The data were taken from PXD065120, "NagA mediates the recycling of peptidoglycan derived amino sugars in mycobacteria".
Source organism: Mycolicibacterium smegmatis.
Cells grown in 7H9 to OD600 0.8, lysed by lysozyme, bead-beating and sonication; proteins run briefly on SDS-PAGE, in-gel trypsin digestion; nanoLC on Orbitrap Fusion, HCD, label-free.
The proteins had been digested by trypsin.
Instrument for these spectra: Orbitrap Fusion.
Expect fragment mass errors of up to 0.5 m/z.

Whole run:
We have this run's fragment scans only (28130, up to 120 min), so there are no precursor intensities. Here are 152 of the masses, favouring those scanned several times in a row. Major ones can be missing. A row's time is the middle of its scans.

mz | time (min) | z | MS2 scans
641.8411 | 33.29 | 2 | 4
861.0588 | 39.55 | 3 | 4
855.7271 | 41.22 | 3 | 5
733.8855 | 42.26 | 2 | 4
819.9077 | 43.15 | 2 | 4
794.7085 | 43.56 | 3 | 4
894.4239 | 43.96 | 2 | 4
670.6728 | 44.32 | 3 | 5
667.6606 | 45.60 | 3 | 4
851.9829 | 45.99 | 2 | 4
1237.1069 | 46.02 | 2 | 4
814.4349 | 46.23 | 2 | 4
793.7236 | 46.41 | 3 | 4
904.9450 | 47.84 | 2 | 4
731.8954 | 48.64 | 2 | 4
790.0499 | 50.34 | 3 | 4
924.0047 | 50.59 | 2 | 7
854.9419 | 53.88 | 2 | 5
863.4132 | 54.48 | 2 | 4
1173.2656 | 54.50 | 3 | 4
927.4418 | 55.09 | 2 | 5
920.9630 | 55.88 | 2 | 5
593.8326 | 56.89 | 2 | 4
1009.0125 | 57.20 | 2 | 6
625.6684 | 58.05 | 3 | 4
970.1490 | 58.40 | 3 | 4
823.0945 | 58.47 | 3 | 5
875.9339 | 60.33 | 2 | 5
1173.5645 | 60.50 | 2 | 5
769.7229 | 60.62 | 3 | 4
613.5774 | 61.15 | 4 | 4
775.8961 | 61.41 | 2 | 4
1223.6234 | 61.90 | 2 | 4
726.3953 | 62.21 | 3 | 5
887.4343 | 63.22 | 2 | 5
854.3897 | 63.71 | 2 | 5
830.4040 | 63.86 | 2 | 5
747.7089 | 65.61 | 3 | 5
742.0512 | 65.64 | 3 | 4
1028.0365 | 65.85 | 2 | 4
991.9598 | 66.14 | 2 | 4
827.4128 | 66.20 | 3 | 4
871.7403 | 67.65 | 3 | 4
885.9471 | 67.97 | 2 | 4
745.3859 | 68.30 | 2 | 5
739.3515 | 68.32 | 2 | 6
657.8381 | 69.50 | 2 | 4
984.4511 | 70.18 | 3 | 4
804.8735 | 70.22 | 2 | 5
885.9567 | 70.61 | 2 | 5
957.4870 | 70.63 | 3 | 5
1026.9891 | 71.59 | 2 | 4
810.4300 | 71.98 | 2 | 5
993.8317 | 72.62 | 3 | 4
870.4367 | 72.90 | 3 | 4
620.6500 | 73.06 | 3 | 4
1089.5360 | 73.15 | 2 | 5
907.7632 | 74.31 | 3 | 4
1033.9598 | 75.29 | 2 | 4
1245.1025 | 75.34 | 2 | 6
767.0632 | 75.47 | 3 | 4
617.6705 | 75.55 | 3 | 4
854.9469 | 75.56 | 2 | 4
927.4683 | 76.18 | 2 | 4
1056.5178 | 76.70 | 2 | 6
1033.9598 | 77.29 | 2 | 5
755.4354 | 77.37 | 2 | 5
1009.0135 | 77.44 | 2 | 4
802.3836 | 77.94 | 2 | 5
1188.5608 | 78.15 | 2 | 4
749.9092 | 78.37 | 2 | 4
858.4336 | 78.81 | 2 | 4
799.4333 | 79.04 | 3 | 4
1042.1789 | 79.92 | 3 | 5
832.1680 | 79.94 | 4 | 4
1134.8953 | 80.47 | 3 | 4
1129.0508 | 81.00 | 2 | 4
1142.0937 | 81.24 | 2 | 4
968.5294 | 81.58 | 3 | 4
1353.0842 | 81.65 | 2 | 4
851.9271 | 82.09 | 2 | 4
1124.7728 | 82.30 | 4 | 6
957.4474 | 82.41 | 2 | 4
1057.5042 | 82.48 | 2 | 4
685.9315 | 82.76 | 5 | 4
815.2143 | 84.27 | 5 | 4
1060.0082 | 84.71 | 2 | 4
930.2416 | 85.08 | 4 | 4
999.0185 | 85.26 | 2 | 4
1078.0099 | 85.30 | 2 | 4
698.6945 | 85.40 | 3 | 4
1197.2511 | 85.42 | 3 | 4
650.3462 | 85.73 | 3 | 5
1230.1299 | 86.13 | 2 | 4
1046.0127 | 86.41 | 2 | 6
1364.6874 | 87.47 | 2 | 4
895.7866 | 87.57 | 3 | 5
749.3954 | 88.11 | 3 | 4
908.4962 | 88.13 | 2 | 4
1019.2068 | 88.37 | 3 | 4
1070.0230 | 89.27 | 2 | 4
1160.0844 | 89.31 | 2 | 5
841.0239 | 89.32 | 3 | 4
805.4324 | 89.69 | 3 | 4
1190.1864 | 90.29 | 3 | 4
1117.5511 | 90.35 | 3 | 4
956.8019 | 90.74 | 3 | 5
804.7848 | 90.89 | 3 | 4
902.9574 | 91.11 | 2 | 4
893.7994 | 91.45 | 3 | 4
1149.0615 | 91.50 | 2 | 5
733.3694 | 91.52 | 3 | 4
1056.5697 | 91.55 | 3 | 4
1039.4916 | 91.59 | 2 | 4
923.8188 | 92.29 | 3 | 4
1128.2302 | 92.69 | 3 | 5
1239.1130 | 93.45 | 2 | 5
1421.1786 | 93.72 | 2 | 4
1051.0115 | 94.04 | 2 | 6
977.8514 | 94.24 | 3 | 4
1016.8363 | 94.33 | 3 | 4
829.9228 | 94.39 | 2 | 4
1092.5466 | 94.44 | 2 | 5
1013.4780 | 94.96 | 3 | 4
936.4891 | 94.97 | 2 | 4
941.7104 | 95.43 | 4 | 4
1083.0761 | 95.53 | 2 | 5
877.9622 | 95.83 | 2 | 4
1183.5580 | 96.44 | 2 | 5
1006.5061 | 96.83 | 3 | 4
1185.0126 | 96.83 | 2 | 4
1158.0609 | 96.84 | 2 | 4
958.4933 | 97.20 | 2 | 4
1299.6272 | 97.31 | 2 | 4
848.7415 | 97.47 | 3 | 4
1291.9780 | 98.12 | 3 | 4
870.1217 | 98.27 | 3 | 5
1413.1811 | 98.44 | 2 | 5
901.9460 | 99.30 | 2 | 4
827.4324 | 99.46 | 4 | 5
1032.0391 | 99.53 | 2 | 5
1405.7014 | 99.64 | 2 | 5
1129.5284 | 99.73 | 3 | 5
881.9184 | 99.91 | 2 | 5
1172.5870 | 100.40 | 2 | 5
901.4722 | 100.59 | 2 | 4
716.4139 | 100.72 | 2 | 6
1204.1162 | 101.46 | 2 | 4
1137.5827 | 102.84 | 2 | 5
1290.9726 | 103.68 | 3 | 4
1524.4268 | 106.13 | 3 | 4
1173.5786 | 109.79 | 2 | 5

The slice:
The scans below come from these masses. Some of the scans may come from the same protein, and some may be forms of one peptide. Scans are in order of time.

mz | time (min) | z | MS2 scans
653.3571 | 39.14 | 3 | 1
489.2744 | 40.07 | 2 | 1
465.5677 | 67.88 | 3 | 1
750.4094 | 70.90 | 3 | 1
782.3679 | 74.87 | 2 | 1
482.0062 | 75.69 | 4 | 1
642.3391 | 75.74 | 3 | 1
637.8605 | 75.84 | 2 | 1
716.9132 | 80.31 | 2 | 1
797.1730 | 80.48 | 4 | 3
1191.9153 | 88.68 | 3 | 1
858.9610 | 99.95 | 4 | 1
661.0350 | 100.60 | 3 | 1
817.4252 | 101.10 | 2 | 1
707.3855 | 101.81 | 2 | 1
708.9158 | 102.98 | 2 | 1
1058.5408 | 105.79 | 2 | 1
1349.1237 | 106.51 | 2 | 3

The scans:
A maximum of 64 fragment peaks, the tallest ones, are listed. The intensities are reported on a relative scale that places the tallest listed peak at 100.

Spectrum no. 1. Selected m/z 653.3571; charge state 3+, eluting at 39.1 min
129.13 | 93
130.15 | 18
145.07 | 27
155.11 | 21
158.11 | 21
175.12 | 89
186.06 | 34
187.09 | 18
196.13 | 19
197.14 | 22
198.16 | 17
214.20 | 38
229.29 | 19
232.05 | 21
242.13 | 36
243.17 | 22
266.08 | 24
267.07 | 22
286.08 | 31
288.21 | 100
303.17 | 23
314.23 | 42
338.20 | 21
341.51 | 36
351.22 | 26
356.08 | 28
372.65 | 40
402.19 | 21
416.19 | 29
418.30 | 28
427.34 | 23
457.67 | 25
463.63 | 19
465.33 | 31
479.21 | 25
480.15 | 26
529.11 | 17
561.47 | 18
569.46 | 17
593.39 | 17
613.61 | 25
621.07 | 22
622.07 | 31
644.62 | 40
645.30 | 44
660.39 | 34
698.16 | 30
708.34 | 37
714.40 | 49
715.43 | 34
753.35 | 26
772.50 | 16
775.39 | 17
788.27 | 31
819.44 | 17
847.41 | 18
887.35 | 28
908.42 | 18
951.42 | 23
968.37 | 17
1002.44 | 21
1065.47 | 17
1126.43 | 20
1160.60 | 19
Ion assignments: 175.12 y1, 660.39 y6, 788.27 y7, 847.41 y16^2+, 266.08 b2, 819.44 b8, 158.11 y1-NH3, 908.42 y8-NH3, 561.47 y10-H2O^2+
Proposed peptides:
#1 HQGQVVAVLTHQTALAER (prob. 55%)
#2 GREQSRPELGYRLLQR (prob. 20%)
#3 other (prob. 25%)
Another sequence also explains some of the peaks.

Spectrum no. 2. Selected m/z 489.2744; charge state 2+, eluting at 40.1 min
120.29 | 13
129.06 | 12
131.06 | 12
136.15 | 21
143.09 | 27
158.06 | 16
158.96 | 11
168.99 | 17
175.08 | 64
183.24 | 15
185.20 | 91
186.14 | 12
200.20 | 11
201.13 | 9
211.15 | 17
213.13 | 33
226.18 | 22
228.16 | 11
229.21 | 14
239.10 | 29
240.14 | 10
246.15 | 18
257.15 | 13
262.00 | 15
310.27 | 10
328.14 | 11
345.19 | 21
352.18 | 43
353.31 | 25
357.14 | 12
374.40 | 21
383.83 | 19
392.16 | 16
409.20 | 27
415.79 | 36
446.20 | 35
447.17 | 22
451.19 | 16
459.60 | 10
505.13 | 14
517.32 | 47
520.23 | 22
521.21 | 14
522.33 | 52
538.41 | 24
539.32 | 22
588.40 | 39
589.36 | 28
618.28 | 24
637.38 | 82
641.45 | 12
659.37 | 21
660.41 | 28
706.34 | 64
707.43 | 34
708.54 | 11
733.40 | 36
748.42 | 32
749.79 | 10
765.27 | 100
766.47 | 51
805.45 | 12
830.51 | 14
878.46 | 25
Ion assignments: 175.08 y1, 246.15 y2, 409.20 y3, 522.33 y4, 637.38 y5, 765.27 y6, 878.46 y7, 213.13 b2, 158.06 y1-NH3, 228.16 y2-H2O, 392.16 y3-NH3, 185.20 a2, 136.15 imm Y, 766.47 y6 M+1
Proposed peptides:
#1 VLQDLYAR (prob. 99%)

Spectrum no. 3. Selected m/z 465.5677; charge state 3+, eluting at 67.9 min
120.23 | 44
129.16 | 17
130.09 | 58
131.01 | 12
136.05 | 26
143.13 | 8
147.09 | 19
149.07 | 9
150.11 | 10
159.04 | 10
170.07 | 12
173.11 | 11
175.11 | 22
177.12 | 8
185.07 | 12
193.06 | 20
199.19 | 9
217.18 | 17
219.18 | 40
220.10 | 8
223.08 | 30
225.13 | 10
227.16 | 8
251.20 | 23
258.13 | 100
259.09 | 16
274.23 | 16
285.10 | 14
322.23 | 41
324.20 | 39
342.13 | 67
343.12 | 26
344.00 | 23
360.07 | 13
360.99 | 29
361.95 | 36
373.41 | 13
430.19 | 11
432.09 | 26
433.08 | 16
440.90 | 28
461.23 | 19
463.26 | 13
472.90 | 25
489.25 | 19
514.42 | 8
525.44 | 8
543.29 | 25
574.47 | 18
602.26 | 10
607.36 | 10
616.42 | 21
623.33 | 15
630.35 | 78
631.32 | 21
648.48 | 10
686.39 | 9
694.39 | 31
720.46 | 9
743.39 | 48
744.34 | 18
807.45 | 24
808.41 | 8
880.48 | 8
Ion assignments: 175.11 y1, 322.23 y2, 607.36 y5, 694.39 y6, 807.45 y7, 472.90 y8^2+, 648.48 y11^2+, 219.18 a2, 120.23 imm F, 808.41 y7 M+1
Proposed peptides:
#1 VFGFHLSGLDM(+15.99)R (prob. 99%)

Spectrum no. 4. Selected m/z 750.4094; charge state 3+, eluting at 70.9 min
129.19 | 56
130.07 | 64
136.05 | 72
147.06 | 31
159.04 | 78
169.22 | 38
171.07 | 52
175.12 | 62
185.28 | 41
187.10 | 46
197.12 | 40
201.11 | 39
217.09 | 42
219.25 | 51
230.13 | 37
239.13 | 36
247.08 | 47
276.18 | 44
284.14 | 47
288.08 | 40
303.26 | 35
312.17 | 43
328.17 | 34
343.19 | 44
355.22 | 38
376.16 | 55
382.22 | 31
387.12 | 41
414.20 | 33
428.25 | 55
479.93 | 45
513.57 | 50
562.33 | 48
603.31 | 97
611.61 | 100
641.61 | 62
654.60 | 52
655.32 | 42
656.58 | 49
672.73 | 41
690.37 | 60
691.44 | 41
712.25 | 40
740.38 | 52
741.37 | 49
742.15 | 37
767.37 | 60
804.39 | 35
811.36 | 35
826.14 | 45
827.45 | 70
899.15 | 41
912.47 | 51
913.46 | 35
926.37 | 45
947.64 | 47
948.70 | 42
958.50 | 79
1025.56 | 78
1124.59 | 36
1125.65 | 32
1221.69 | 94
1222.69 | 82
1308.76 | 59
Ion assignments: 175.12 y1, 276.18 y2, 603.31 y5, 740.38 y6, 811.36 y7, 912.47 y8, 1025.56 y9, 1124.59 y10, 1221.69 y11, 611.61 y11^2+, 1308.76 y12, 171.07 b2, 387.12 b4, 913.46 y8 M+1, 1222.69 y11 M+1
Proposed peptides:
#1 VADTLTGALVSPVITAHPTETR (prob. 99%)

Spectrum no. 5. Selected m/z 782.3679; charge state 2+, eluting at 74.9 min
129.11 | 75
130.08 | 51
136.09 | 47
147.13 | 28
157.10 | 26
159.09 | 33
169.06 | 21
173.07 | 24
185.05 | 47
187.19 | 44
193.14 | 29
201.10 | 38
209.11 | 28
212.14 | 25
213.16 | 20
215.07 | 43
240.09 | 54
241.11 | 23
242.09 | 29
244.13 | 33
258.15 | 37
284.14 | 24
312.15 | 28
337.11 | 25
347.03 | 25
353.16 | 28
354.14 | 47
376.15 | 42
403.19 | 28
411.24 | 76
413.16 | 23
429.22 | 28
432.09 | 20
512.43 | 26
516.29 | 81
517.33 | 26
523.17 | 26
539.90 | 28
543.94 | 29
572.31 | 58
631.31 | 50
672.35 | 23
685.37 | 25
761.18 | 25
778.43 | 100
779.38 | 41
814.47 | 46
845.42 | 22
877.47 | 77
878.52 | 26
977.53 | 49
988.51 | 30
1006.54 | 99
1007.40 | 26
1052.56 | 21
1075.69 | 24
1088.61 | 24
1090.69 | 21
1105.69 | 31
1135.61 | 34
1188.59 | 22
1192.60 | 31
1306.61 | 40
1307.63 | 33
Ion assignments: 403.19 y3, 516.29 y4, 631.31 y5, 778.43 y6, 877.47 y7, 1006.54 y8, 1135.61 y9, 1192.60 y10, 1306.61 y11, 258.15 b2, 429.22 b4, 157.10 y1-H2O, 988.51 y8-H2O, 240.09 b2-H2O, 354.14 b3-H2O, 411.24 b4-H2O, 517.33 y4 M+1, 779.38 y6 M+1, 878.52 y7 M+1, 1007.40 y8 M+1, 1307.63 y11 M+1
Proposed peptides:
#1 EQNGEEVFDLVER (prob. 99%)

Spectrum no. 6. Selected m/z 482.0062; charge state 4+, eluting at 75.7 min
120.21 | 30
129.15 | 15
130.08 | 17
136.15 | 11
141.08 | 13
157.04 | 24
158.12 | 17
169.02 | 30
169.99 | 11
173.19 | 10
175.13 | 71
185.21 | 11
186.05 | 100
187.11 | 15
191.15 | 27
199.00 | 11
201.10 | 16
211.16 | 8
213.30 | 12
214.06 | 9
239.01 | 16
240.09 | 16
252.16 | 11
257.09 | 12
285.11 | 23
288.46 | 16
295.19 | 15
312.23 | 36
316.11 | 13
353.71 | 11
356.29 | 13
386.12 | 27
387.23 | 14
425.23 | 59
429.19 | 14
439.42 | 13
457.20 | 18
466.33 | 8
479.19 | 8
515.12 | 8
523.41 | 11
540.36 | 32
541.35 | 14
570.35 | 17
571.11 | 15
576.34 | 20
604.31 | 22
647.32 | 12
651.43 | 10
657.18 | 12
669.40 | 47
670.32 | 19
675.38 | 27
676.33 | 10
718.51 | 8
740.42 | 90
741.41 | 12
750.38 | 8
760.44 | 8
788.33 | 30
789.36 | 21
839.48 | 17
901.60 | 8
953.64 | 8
Ion assignments: 175.13 y1, 312.23 y2, 425.23 y3, 213.30 y3^2+, 540.36 y4, 669.40 y5, 740.42 y6, 839.48 y7, 953.64 y8, 457.20 b4, 604.31 b5, 675.38 b6, 901.60 b8, 295.19 y2-NH3, 201.10 b2-H2O, 191.15 a2, 576.34 a5, 647.32 a6, 760.44 a7, 120.21 imm F, 541.35 y4 M+1, 670.32 y5 M+1, 676.33 b6 M+1, 741.41 y6 M+1
Proposed peptides:
#1 AFTHFALLANVAEDIHR (prob. 99%)

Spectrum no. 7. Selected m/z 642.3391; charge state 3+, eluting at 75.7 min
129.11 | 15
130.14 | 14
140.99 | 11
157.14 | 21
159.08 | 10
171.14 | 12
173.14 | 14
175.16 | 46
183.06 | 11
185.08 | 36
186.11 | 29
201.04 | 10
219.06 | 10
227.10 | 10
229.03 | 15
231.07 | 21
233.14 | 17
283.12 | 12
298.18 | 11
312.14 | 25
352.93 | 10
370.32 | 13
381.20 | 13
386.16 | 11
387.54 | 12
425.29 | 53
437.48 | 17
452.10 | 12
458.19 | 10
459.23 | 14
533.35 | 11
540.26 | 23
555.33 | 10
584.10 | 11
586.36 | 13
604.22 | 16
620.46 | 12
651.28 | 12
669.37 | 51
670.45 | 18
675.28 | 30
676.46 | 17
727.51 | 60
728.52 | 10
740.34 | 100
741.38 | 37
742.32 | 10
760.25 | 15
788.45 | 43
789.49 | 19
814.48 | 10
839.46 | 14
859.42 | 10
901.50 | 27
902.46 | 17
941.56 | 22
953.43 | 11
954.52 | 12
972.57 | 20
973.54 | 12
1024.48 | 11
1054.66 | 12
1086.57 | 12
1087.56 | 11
The same neutral mass as scan 6, at another charge and at about the same time. Recurring here: scan 6's y1, y2, y3, y4, y5, y6, y7 and y8.
Ion assignments: 175.16 y1, 312.14 y2, 425.29 y3, 540.26 y4, 669.37 y5, 740.34 y6, 839.46 y7, 953.43 y8, 1024.48 y9, 219.06 b2, 604.22 b5, 675.28 b6, 788.45 b7, 901.50 b8, 972.57 b9, 1086.57 b10, 651.28 y5-H2O, 954.52 b9-H2O, 670.45 y5 M+1, 676.46 b6 M+1, 741.38 y6 M+1, 789.49 b7 M+1, 902.46 b8 M+1, 973.54 b9 M+1
Proposed peptides:
#1 AFTHFALLANVAEDIHR (prob. 99%)

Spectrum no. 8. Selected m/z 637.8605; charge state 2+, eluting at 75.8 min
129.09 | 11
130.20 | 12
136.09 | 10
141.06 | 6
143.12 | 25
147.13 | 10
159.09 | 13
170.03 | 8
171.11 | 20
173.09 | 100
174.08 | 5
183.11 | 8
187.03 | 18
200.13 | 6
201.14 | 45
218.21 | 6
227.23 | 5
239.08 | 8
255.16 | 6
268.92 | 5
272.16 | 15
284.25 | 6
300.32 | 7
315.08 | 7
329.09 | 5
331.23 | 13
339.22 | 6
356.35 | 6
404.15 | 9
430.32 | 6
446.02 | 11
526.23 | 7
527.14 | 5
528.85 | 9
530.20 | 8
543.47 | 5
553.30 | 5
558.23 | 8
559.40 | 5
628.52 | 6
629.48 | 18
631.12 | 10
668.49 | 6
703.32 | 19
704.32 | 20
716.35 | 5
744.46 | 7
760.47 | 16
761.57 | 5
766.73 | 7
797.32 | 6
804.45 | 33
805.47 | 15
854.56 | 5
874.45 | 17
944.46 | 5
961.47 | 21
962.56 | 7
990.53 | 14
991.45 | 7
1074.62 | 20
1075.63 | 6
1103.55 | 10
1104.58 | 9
Ion assignments: 147.13 y1, 218.21 y2, 331.23 y3, 430.32 y4, 558.23 y5, 760.47 y7, 874.45 y8, 961.47 y9, 1074.62 y10, 201.14 b2, 129.09 y1-H2O, 130.20 y1-NH3, 200.13 y2-H2O, 528.85 y10-H2O^2+, 183.11 b2-H2O, 173.09 a2, 761.57 y7 M+1, 962.56 y9 M+1, 1075.63 y10 M+1
Proposed peptides:
#1 TVLSNMAQVLAK (prob. 99%)

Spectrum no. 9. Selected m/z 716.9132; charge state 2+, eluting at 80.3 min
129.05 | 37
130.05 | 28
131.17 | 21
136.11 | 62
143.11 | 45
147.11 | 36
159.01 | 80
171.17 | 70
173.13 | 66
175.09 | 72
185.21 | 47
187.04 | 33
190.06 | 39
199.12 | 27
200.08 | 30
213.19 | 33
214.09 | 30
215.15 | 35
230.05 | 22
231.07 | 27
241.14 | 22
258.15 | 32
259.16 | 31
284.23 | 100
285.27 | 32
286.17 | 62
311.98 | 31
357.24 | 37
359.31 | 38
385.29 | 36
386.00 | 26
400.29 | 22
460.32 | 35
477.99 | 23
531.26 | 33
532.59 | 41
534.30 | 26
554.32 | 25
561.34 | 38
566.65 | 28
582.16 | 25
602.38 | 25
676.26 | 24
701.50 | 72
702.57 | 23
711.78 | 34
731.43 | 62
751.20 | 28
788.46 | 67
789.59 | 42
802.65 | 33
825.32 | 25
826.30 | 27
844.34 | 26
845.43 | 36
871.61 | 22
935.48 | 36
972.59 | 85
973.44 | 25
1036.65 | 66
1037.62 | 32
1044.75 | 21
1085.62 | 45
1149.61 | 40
Ion assignments: 175.09 y1, 359.31 y3, 460.32 y4, 531.26 y5, 701.50 y7, 788.46 y8, 935.48 y9, 1036.65 y10, 1149.61 y11, 171.17 b2, 284.23 b3, 386.00 y8-H2O^2+, 143.11 a2, 702.57 y7 M+1, 789.59 y8 M+1, 1037.62 y10 M+1
Proposed peptides:
#1 GILLTM(+15.99)SGLATALR (prob. 99%)

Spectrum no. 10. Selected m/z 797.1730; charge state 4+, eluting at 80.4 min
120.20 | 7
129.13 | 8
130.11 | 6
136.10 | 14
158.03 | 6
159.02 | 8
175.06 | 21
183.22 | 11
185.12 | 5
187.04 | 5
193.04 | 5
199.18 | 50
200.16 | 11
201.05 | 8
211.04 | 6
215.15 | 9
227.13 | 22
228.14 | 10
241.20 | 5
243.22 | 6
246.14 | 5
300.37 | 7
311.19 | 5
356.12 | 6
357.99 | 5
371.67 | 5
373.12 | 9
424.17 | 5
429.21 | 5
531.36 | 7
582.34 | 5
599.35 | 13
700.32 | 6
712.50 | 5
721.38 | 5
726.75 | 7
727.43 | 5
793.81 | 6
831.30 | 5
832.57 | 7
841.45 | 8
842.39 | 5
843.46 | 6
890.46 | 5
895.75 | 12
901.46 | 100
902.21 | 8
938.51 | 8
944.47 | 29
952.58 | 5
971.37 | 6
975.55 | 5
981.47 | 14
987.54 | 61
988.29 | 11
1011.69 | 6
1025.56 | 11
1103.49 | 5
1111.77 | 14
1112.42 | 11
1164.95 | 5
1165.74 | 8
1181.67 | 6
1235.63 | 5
Ion assignments: 175.06 y1, 373.12 y3, 187.04 y3^2+, 599.35 y5, 300.37 y5^2+, 700.32 y6, 1181.67 y11, 841.45 y16^2+, 1111.77 y21^2+, 901.46 y25^3+, 944.47 y26^3+, 987.54 y27^3+, 227.13 b2, 531.36 b9^2+, 158.03 y1-NH3, 1025.56 y19-H2O^2+, 199.18 a2, 159.02 imm W
Proposed peptides:
#1 LLEEPILRPGSWIGGDRDGNPNVTPEVVR (prob. 99%)

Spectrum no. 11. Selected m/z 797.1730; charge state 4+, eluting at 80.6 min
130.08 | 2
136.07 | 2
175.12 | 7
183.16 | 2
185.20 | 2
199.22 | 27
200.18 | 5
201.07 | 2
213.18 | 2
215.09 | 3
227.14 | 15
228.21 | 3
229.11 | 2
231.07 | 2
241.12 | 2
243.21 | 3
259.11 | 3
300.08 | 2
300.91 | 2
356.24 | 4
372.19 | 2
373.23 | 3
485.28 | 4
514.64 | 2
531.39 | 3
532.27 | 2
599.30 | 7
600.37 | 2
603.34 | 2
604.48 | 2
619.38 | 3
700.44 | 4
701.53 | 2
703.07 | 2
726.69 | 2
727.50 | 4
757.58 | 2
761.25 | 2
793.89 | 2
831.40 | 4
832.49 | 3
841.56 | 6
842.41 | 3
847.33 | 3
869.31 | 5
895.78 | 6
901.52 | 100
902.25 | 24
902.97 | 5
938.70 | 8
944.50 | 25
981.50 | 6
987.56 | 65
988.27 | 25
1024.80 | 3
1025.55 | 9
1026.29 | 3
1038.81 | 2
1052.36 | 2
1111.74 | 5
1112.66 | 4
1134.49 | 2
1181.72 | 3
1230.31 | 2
Same precursor as scan 10 and at about the same time. Recurring here: that scan's y3, y6, y11, y16^2+, y21^2+, y25^3+, y26^3+ and y27^3+.
Ion assignments: 175.12 y1, 373.23 y3, 700.44 y6, 1181.72 y11, 841.56 y16^2+, 1111.74 y21^2+, 901.52 y25^3+, 944.50 y26^3+, 987.56 y27^3+, 227.14 b2, 531.39 b9^2+, 603.34 b11^2+, 199.22 a2
Proposed peptides:
#1 LLEEPILRPGSWIGGDRDGNPNVTPEVVR (prob. 99%)

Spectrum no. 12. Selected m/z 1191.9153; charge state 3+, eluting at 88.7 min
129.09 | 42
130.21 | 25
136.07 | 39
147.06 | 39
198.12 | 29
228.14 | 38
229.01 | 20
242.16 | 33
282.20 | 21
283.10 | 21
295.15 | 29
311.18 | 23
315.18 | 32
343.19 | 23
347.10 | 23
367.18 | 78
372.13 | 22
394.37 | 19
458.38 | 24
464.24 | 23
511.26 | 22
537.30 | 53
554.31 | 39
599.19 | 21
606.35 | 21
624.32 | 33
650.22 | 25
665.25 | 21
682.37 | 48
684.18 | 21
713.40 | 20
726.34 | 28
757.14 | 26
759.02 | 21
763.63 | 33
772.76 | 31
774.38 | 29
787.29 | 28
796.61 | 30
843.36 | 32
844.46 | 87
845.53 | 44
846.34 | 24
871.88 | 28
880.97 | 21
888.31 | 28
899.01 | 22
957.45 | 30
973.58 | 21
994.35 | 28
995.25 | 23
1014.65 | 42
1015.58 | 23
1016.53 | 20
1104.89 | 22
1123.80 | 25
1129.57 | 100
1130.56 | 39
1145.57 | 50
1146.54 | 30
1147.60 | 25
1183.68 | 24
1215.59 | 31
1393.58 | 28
Ion assignments: 347.10 y3, 458.38 y8^2+, 774.38 y14^2+, 973.58 y18^2+, 599.19 b6, 757.14 b8, 464.24 b10^2+, 843.36 b17^2+, 957.45 b19^2+
Proposed peptides:
#1 GPGNLC(+57.02)SALGIVMEDNGIDLFDDASPVRLSLDGR (prob. 25%)
#2 other (prob. 75%)

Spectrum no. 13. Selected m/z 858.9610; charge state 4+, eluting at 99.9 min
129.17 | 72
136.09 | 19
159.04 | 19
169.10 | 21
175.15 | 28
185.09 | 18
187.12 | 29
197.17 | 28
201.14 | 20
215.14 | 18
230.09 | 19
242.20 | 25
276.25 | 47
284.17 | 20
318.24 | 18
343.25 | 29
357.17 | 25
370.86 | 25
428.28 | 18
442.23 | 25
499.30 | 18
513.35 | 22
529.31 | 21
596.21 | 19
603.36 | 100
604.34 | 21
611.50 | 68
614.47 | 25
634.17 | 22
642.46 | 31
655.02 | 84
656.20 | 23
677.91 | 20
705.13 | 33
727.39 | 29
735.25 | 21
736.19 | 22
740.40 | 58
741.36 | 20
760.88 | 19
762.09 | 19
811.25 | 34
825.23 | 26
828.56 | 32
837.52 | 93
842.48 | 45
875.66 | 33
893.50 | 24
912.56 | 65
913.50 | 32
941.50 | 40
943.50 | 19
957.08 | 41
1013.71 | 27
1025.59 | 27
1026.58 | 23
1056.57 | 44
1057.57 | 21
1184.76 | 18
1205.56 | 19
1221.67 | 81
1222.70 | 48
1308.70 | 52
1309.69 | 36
Compared with scan 4, this peptide measures about 1183.61 Da heavier. Shared peaks include that scan's y5, y6, y7, y8, y9, y11, y11^2+ and y12.
Ion assignments: 175.15 y1, 276.25 y2, 603.36 y5, 740.40 y6, 370.86 y6^2+, 811.25 y7, 912.56 y8, 1025.59 y9, 513.35 y9^2+, 1221.67 y11, 611.50 y11^2+, 1308.70 y12, 655.02 y12^2+, 760.88 y14^2+, 825.23 y16^2+, 875.66 y17^2+, 242.20 b2, 357.17 b3, 428.28 b4, 499.30 b5, 614.47 b6, 727.39 b7, 941.50 b9, 1056.57 b10, 1184.76 b11, 642.46 b12^2+, 677.91 b13^2+, 957.08 b19^2+, 1013.71 b20^2+, 842.48 b8 or b16^2+, 604.34 y5 M+1, 741.36 y6 M+1, 913.50 y8 M+1, 1026.58 y9 M+1, 1057.57 b10 M+1, 1222.70 y11 M+1, 1309.69 y12 M+1
Proposed peptides:
#1 KLDAADLDVDKVADTLTGALVSPVITAHPTETR (prob. 99%)

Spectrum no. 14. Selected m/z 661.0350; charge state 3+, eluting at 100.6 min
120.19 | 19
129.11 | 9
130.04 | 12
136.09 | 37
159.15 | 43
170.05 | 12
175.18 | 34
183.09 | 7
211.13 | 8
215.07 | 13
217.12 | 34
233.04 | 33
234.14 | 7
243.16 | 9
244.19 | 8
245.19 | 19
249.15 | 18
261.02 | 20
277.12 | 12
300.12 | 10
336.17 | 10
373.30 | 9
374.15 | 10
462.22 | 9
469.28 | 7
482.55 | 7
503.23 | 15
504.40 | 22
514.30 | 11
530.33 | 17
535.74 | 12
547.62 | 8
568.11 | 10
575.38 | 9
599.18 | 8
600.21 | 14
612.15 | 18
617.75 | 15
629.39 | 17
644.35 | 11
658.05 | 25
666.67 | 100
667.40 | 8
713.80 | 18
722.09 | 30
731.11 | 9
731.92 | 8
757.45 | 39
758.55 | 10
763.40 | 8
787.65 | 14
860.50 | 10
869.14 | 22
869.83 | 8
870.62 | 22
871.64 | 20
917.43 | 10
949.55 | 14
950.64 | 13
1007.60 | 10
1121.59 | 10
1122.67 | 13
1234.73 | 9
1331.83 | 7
Ion assignments: 175.18 y1, 530.33 y4, 629.39 y5, 757.45 y6, 870.62 y7, 1007.60 y8, 504.40 y8^2+, 1121.59 y9, 1234.73 y10, 617.75 y10^2+, 1331.83 y11, 666.67 y11^2+, 731.11 y12^2+, 787.65 y13^2+, 869.14 y14^2+, 917.43 y15^2+, 245.19 b2, 860.50 b7, 722.09 y12-H2O^2+, 503.23 b4-H2O, 217.12 a2, 120.19 imm F, 136.09 imm Y, 758.55 y6 M+1
Proposed peptides:
#1 FPYLEPLNHLQVELLR (prob. 99%)

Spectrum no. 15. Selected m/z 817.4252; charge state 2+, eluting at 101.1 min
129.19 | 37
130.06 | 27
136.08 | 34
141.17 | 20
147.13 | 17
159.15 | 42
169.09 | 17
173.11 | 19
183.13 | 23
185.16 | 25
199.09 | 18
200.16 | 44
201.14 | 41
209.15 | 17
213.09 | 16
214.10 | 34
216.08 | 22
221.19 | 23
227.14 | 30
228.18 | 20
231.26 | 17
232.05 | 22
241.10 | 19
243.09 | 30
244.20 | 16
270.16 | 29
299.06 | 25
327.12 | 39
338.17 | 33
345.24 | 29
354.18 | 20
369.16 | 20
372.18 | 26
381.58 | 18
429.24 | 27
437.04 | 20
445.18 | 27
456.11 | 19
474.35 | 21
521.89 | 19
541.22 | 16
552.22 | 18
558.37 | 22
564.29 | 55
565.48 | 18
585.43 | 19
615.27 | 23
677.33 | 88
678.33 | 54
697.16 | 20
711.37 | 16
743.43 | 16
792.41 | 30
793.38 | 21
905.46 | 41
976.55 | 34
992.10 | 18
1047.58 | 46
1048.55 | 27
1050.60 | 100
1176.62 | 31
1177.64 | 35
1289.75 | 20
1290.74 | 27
Ion assignments: 338.17 y2, 564.29 y4, 677.33 y5, 792.41 y6, 905.46 y7, 976.55 y8, 1047.58 y9, 1176.62 y10, 1289.75 y11, 232.05 b3, 345.24 b4, 214.10 b3-H2O, 327.12 b4-H2O, 711.37 b8-H2O, 136.08 imm Y, 565.48 y4 M+1, 1048.55 y9 M+1
Proposed peptides:
#1 GSSILEAALDLPEYR (prob. 99%)

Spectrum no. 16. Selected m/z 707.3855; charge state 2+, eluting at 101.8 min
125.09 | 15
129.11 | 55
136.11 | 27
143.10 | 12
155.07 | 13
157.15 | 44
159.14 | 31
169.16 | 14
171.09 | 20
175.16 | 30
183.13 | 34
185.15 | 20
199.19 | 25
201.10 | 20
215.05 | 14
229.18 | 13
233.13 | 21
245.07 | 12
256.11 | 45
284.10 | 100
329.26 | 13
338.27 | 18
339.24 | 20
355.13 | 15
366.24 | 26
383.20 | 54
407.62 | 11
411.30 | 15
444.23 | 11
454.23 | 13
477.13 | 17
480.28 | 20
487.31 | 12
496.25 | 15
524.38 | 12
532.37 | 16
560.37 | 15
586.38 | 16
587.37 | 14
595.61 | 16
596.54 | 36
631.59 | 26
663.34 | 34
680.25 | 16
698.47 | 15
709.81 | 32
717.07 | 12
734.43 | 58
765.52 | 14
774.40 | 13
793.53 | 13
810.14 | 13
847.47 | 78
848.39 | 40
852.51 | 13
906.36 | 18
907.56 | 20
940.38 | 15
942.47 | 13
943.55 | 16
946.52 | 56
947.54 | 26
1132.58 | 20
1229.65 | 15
Ion assignments: 175.16 y1, 477.13 y4, 663.34 y5, 734.43 y6, 847.47 y7, 946.52 y8, 1132.58 y9, 1229.65 y10, 185.15 b2, 157.15 a2 or y1-H2O, 698.47 precursor-H2O^2+, 159.14 imm W, 848.39 y7 M+1, 947.54 y8 M+1
Proposed peptides:
#1 AIPWVLAWSQSR (prob. 99%)

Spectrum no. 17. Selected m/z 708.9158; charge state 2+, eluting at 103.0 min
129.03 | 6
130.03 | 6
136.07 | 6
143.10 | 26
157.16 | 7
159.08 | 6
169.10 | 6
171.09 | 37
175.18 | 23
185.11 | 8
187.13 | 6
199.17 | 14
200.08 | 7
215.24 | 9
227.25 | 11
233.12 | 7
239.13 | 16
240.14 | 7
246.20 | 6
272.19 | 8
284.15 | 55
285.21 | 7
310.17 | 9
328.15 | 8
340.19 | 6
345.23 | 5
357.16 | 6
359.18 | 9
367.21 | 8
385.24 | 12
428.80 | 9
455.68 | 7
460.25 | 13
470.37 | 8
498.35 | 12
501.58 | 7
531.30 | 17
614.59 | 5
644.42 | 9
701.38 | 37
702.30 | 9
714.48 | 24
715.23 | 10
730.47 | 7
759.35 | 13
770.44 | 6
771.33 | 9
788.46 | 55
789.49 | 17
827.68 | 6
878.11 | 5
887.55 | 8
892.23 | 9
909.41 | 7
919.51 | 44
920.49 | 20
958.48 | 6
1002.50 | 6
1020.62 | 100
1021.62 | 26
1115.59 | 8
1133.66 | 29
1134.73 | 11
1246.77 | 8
Against scan 9, the neutral mass is about 15.99 Da lighter. Shared peaks include scan 9's b2, b3, y1, y3, y4, y5, y7 and y8. Shifted by that mass: that scan's y9 to 919.51, y10 to 1020.62, y11 to 1133.66.
Ion assignments: 175.18 y1, 359.18 y3, 460.25 y4, 531.30 y5, 644.42 y6, 701.38 y7, 788.46 y8, 919.51 y9, 1020.62 y10, 1133.66 y11, 1246.77 y12, 171.09 b2, 284.15 b3, 498.35 b5, 157.16 y1-H2O, 770.44 y8-H2O, 1002.50 y10-H2O, 1115.59 y11-H2O, 143.10 a2, 470.37 a5, 702.30 y7 M+1, 789.49 y8 M+1, 920.49 y9 M+1, 1021.62 y10 M+1, 1134.73 y11 M+1
Proposed peptides:
#1 GILLTMSGLATALR (prob. 99%)

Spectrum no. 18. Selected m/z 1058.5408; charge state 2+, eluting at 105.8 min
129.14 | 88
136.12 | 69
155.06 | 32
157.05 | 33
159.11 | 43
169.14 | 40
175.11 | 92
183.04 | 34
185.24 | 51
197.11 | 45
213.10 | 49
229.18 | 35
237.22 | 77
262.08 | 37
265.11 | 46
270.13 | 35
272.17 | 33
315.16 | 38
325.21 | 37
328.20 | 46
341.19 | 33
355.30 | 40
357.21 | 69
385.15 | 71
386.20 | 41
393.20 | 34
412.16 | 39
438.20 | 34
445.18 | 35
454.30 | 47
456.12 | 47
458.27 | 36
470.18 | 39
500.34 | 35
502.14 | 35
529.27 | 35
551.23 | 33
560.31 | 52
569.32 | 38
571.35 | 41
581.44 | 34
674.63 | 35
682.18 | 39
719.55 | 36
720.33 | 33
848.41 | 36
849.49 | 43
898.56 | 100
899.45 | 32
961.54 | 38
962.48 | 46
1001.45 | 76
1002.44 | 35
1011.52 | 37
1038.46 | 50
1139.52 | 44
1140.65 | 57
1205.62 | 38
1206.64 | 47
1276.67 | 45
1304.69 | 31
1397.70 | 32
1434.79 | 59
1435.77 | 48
Ion assignments: 175.11 y1, 560.31 y6, 1038.46 y10, 1139.52 y11, 1434.79 y14, 185.24 b2, 454.30 b5, 569.32 b6, 551.23 b6-H2O, 157.05 a2 or y1-H2O, 1435.77 y14 M+1
Proposed peptides:
#1 LAGPDDLPVVTMAFESGAIGR (prob. 90%)

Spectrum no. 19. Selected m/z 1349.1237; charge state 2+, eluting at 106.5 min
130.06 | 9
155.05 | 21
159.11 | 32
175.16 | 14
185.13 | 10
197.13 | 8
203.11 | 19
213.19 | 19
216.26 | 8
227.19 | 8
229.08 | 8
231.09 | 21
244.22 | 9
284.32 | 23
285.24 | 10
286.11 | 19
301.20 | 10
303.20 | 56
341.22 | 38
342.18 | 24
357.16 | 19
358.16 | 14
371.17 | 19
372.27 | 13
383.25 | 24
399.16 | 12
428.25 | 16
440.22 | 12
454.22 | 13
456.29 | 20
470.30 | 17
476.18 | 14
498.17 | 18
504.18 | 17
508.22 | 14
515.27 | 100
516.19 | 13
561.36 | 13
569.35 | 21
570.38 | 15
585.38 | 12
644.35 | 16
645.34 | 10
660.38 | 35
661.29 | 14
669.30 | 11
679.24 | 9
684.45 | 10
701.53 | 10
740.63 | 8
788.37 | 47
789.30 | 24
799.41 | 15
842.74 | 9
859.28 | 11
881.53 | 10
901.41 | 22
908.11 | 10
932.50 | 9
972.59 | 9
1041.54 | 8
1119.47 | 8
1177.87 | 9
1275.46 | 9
Ion assignments: 175.16 y1, 303.20 y3, 515.27 y5, 788.37 y8, 901.41 y9, 231.09 b2, 498.17 b5, 684.45 b6, 229.08 y2-NH3, 286.11 y3-NH3, 213.19 b2-H2O, 203.11 a2, 470.30 a5, 159.11 imm W, 516.19 y5 M+1, 789.30 y8 M+1
Proposed peptides:
#1 VMLPGWYGTGSAFENWIGTDPDGAR (prob. 90%)

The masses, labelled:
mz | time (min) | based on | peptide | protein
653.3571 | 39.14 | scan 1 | HQGQVVAVLTHQTALAER (uncertain) | pdtaS, if the peptide is right
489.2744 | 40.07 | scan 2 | VLQDLYAR | ppc
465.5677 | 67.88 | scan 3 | VFGFHLSGLDM(+15.99)R | ppc
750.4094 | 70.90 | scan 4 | VADTLTGALVSPVITAHPTETR | ppc
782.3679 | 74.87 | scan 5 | EQNGEEVFDLVER | ppc
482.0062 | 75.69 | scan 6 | AFTHFALLANVAEDIHR | ppc
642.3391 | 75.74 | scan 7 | AFTHFALLANVAEDIHR | ppc
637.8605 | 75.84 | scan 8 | TVLSNMAQVLAK | ppc
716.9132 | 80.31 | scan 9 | GILLTM(+15.99)SGLATALR | ppc
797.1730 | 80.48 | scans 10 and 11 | LLEEPILRPGSWIGGDRDGNPNVTPEVVR | ppc
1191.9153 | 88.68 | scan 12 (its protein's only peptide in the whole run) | GPGNLC(+57.02)SALGIVMEDNGIDLFDDASPVRLSLDGR (only a guess) | Putative 3-methyladenine DNA glycosylase (I7GC27), if the peptide is right (rests on one peptide)
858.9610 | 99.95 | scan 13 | KLDAADLDVDKVADTLTGALVSPVITAHPTETR | ppc
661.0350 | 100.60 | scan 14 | FPYLEPLNHLQVELLR | ppc
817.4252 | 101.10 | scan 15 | GSSILEAALDLPEYR | ppc
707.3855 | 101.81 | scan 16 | AIPWVLAWSQSR | ppc
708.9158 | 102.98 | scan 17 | GILLTMSGLATALR | ppc
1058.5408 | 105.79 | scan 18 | LAGPDDLPVVTMAFESGAIGR | pdtaS
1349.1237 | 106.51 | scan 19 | VMLPGWYGTGSAFENWIGTDPDGAR | ppc

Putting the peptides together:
- Scans 2, 3, 4, 5, 6, 7, 8, 9, 10, 11, 13, 14, 15, 16, 17 and 19: 13 peptides of Phosphoenolpyruvate carboxylase (ppc, A0QWX4). These scans cover residues 45-57, 93-109, 134-166, 260-288, 416-427, 558-572, 764-800, 803-810, 816-827, 888-903 and 917-930 of its 933 residues.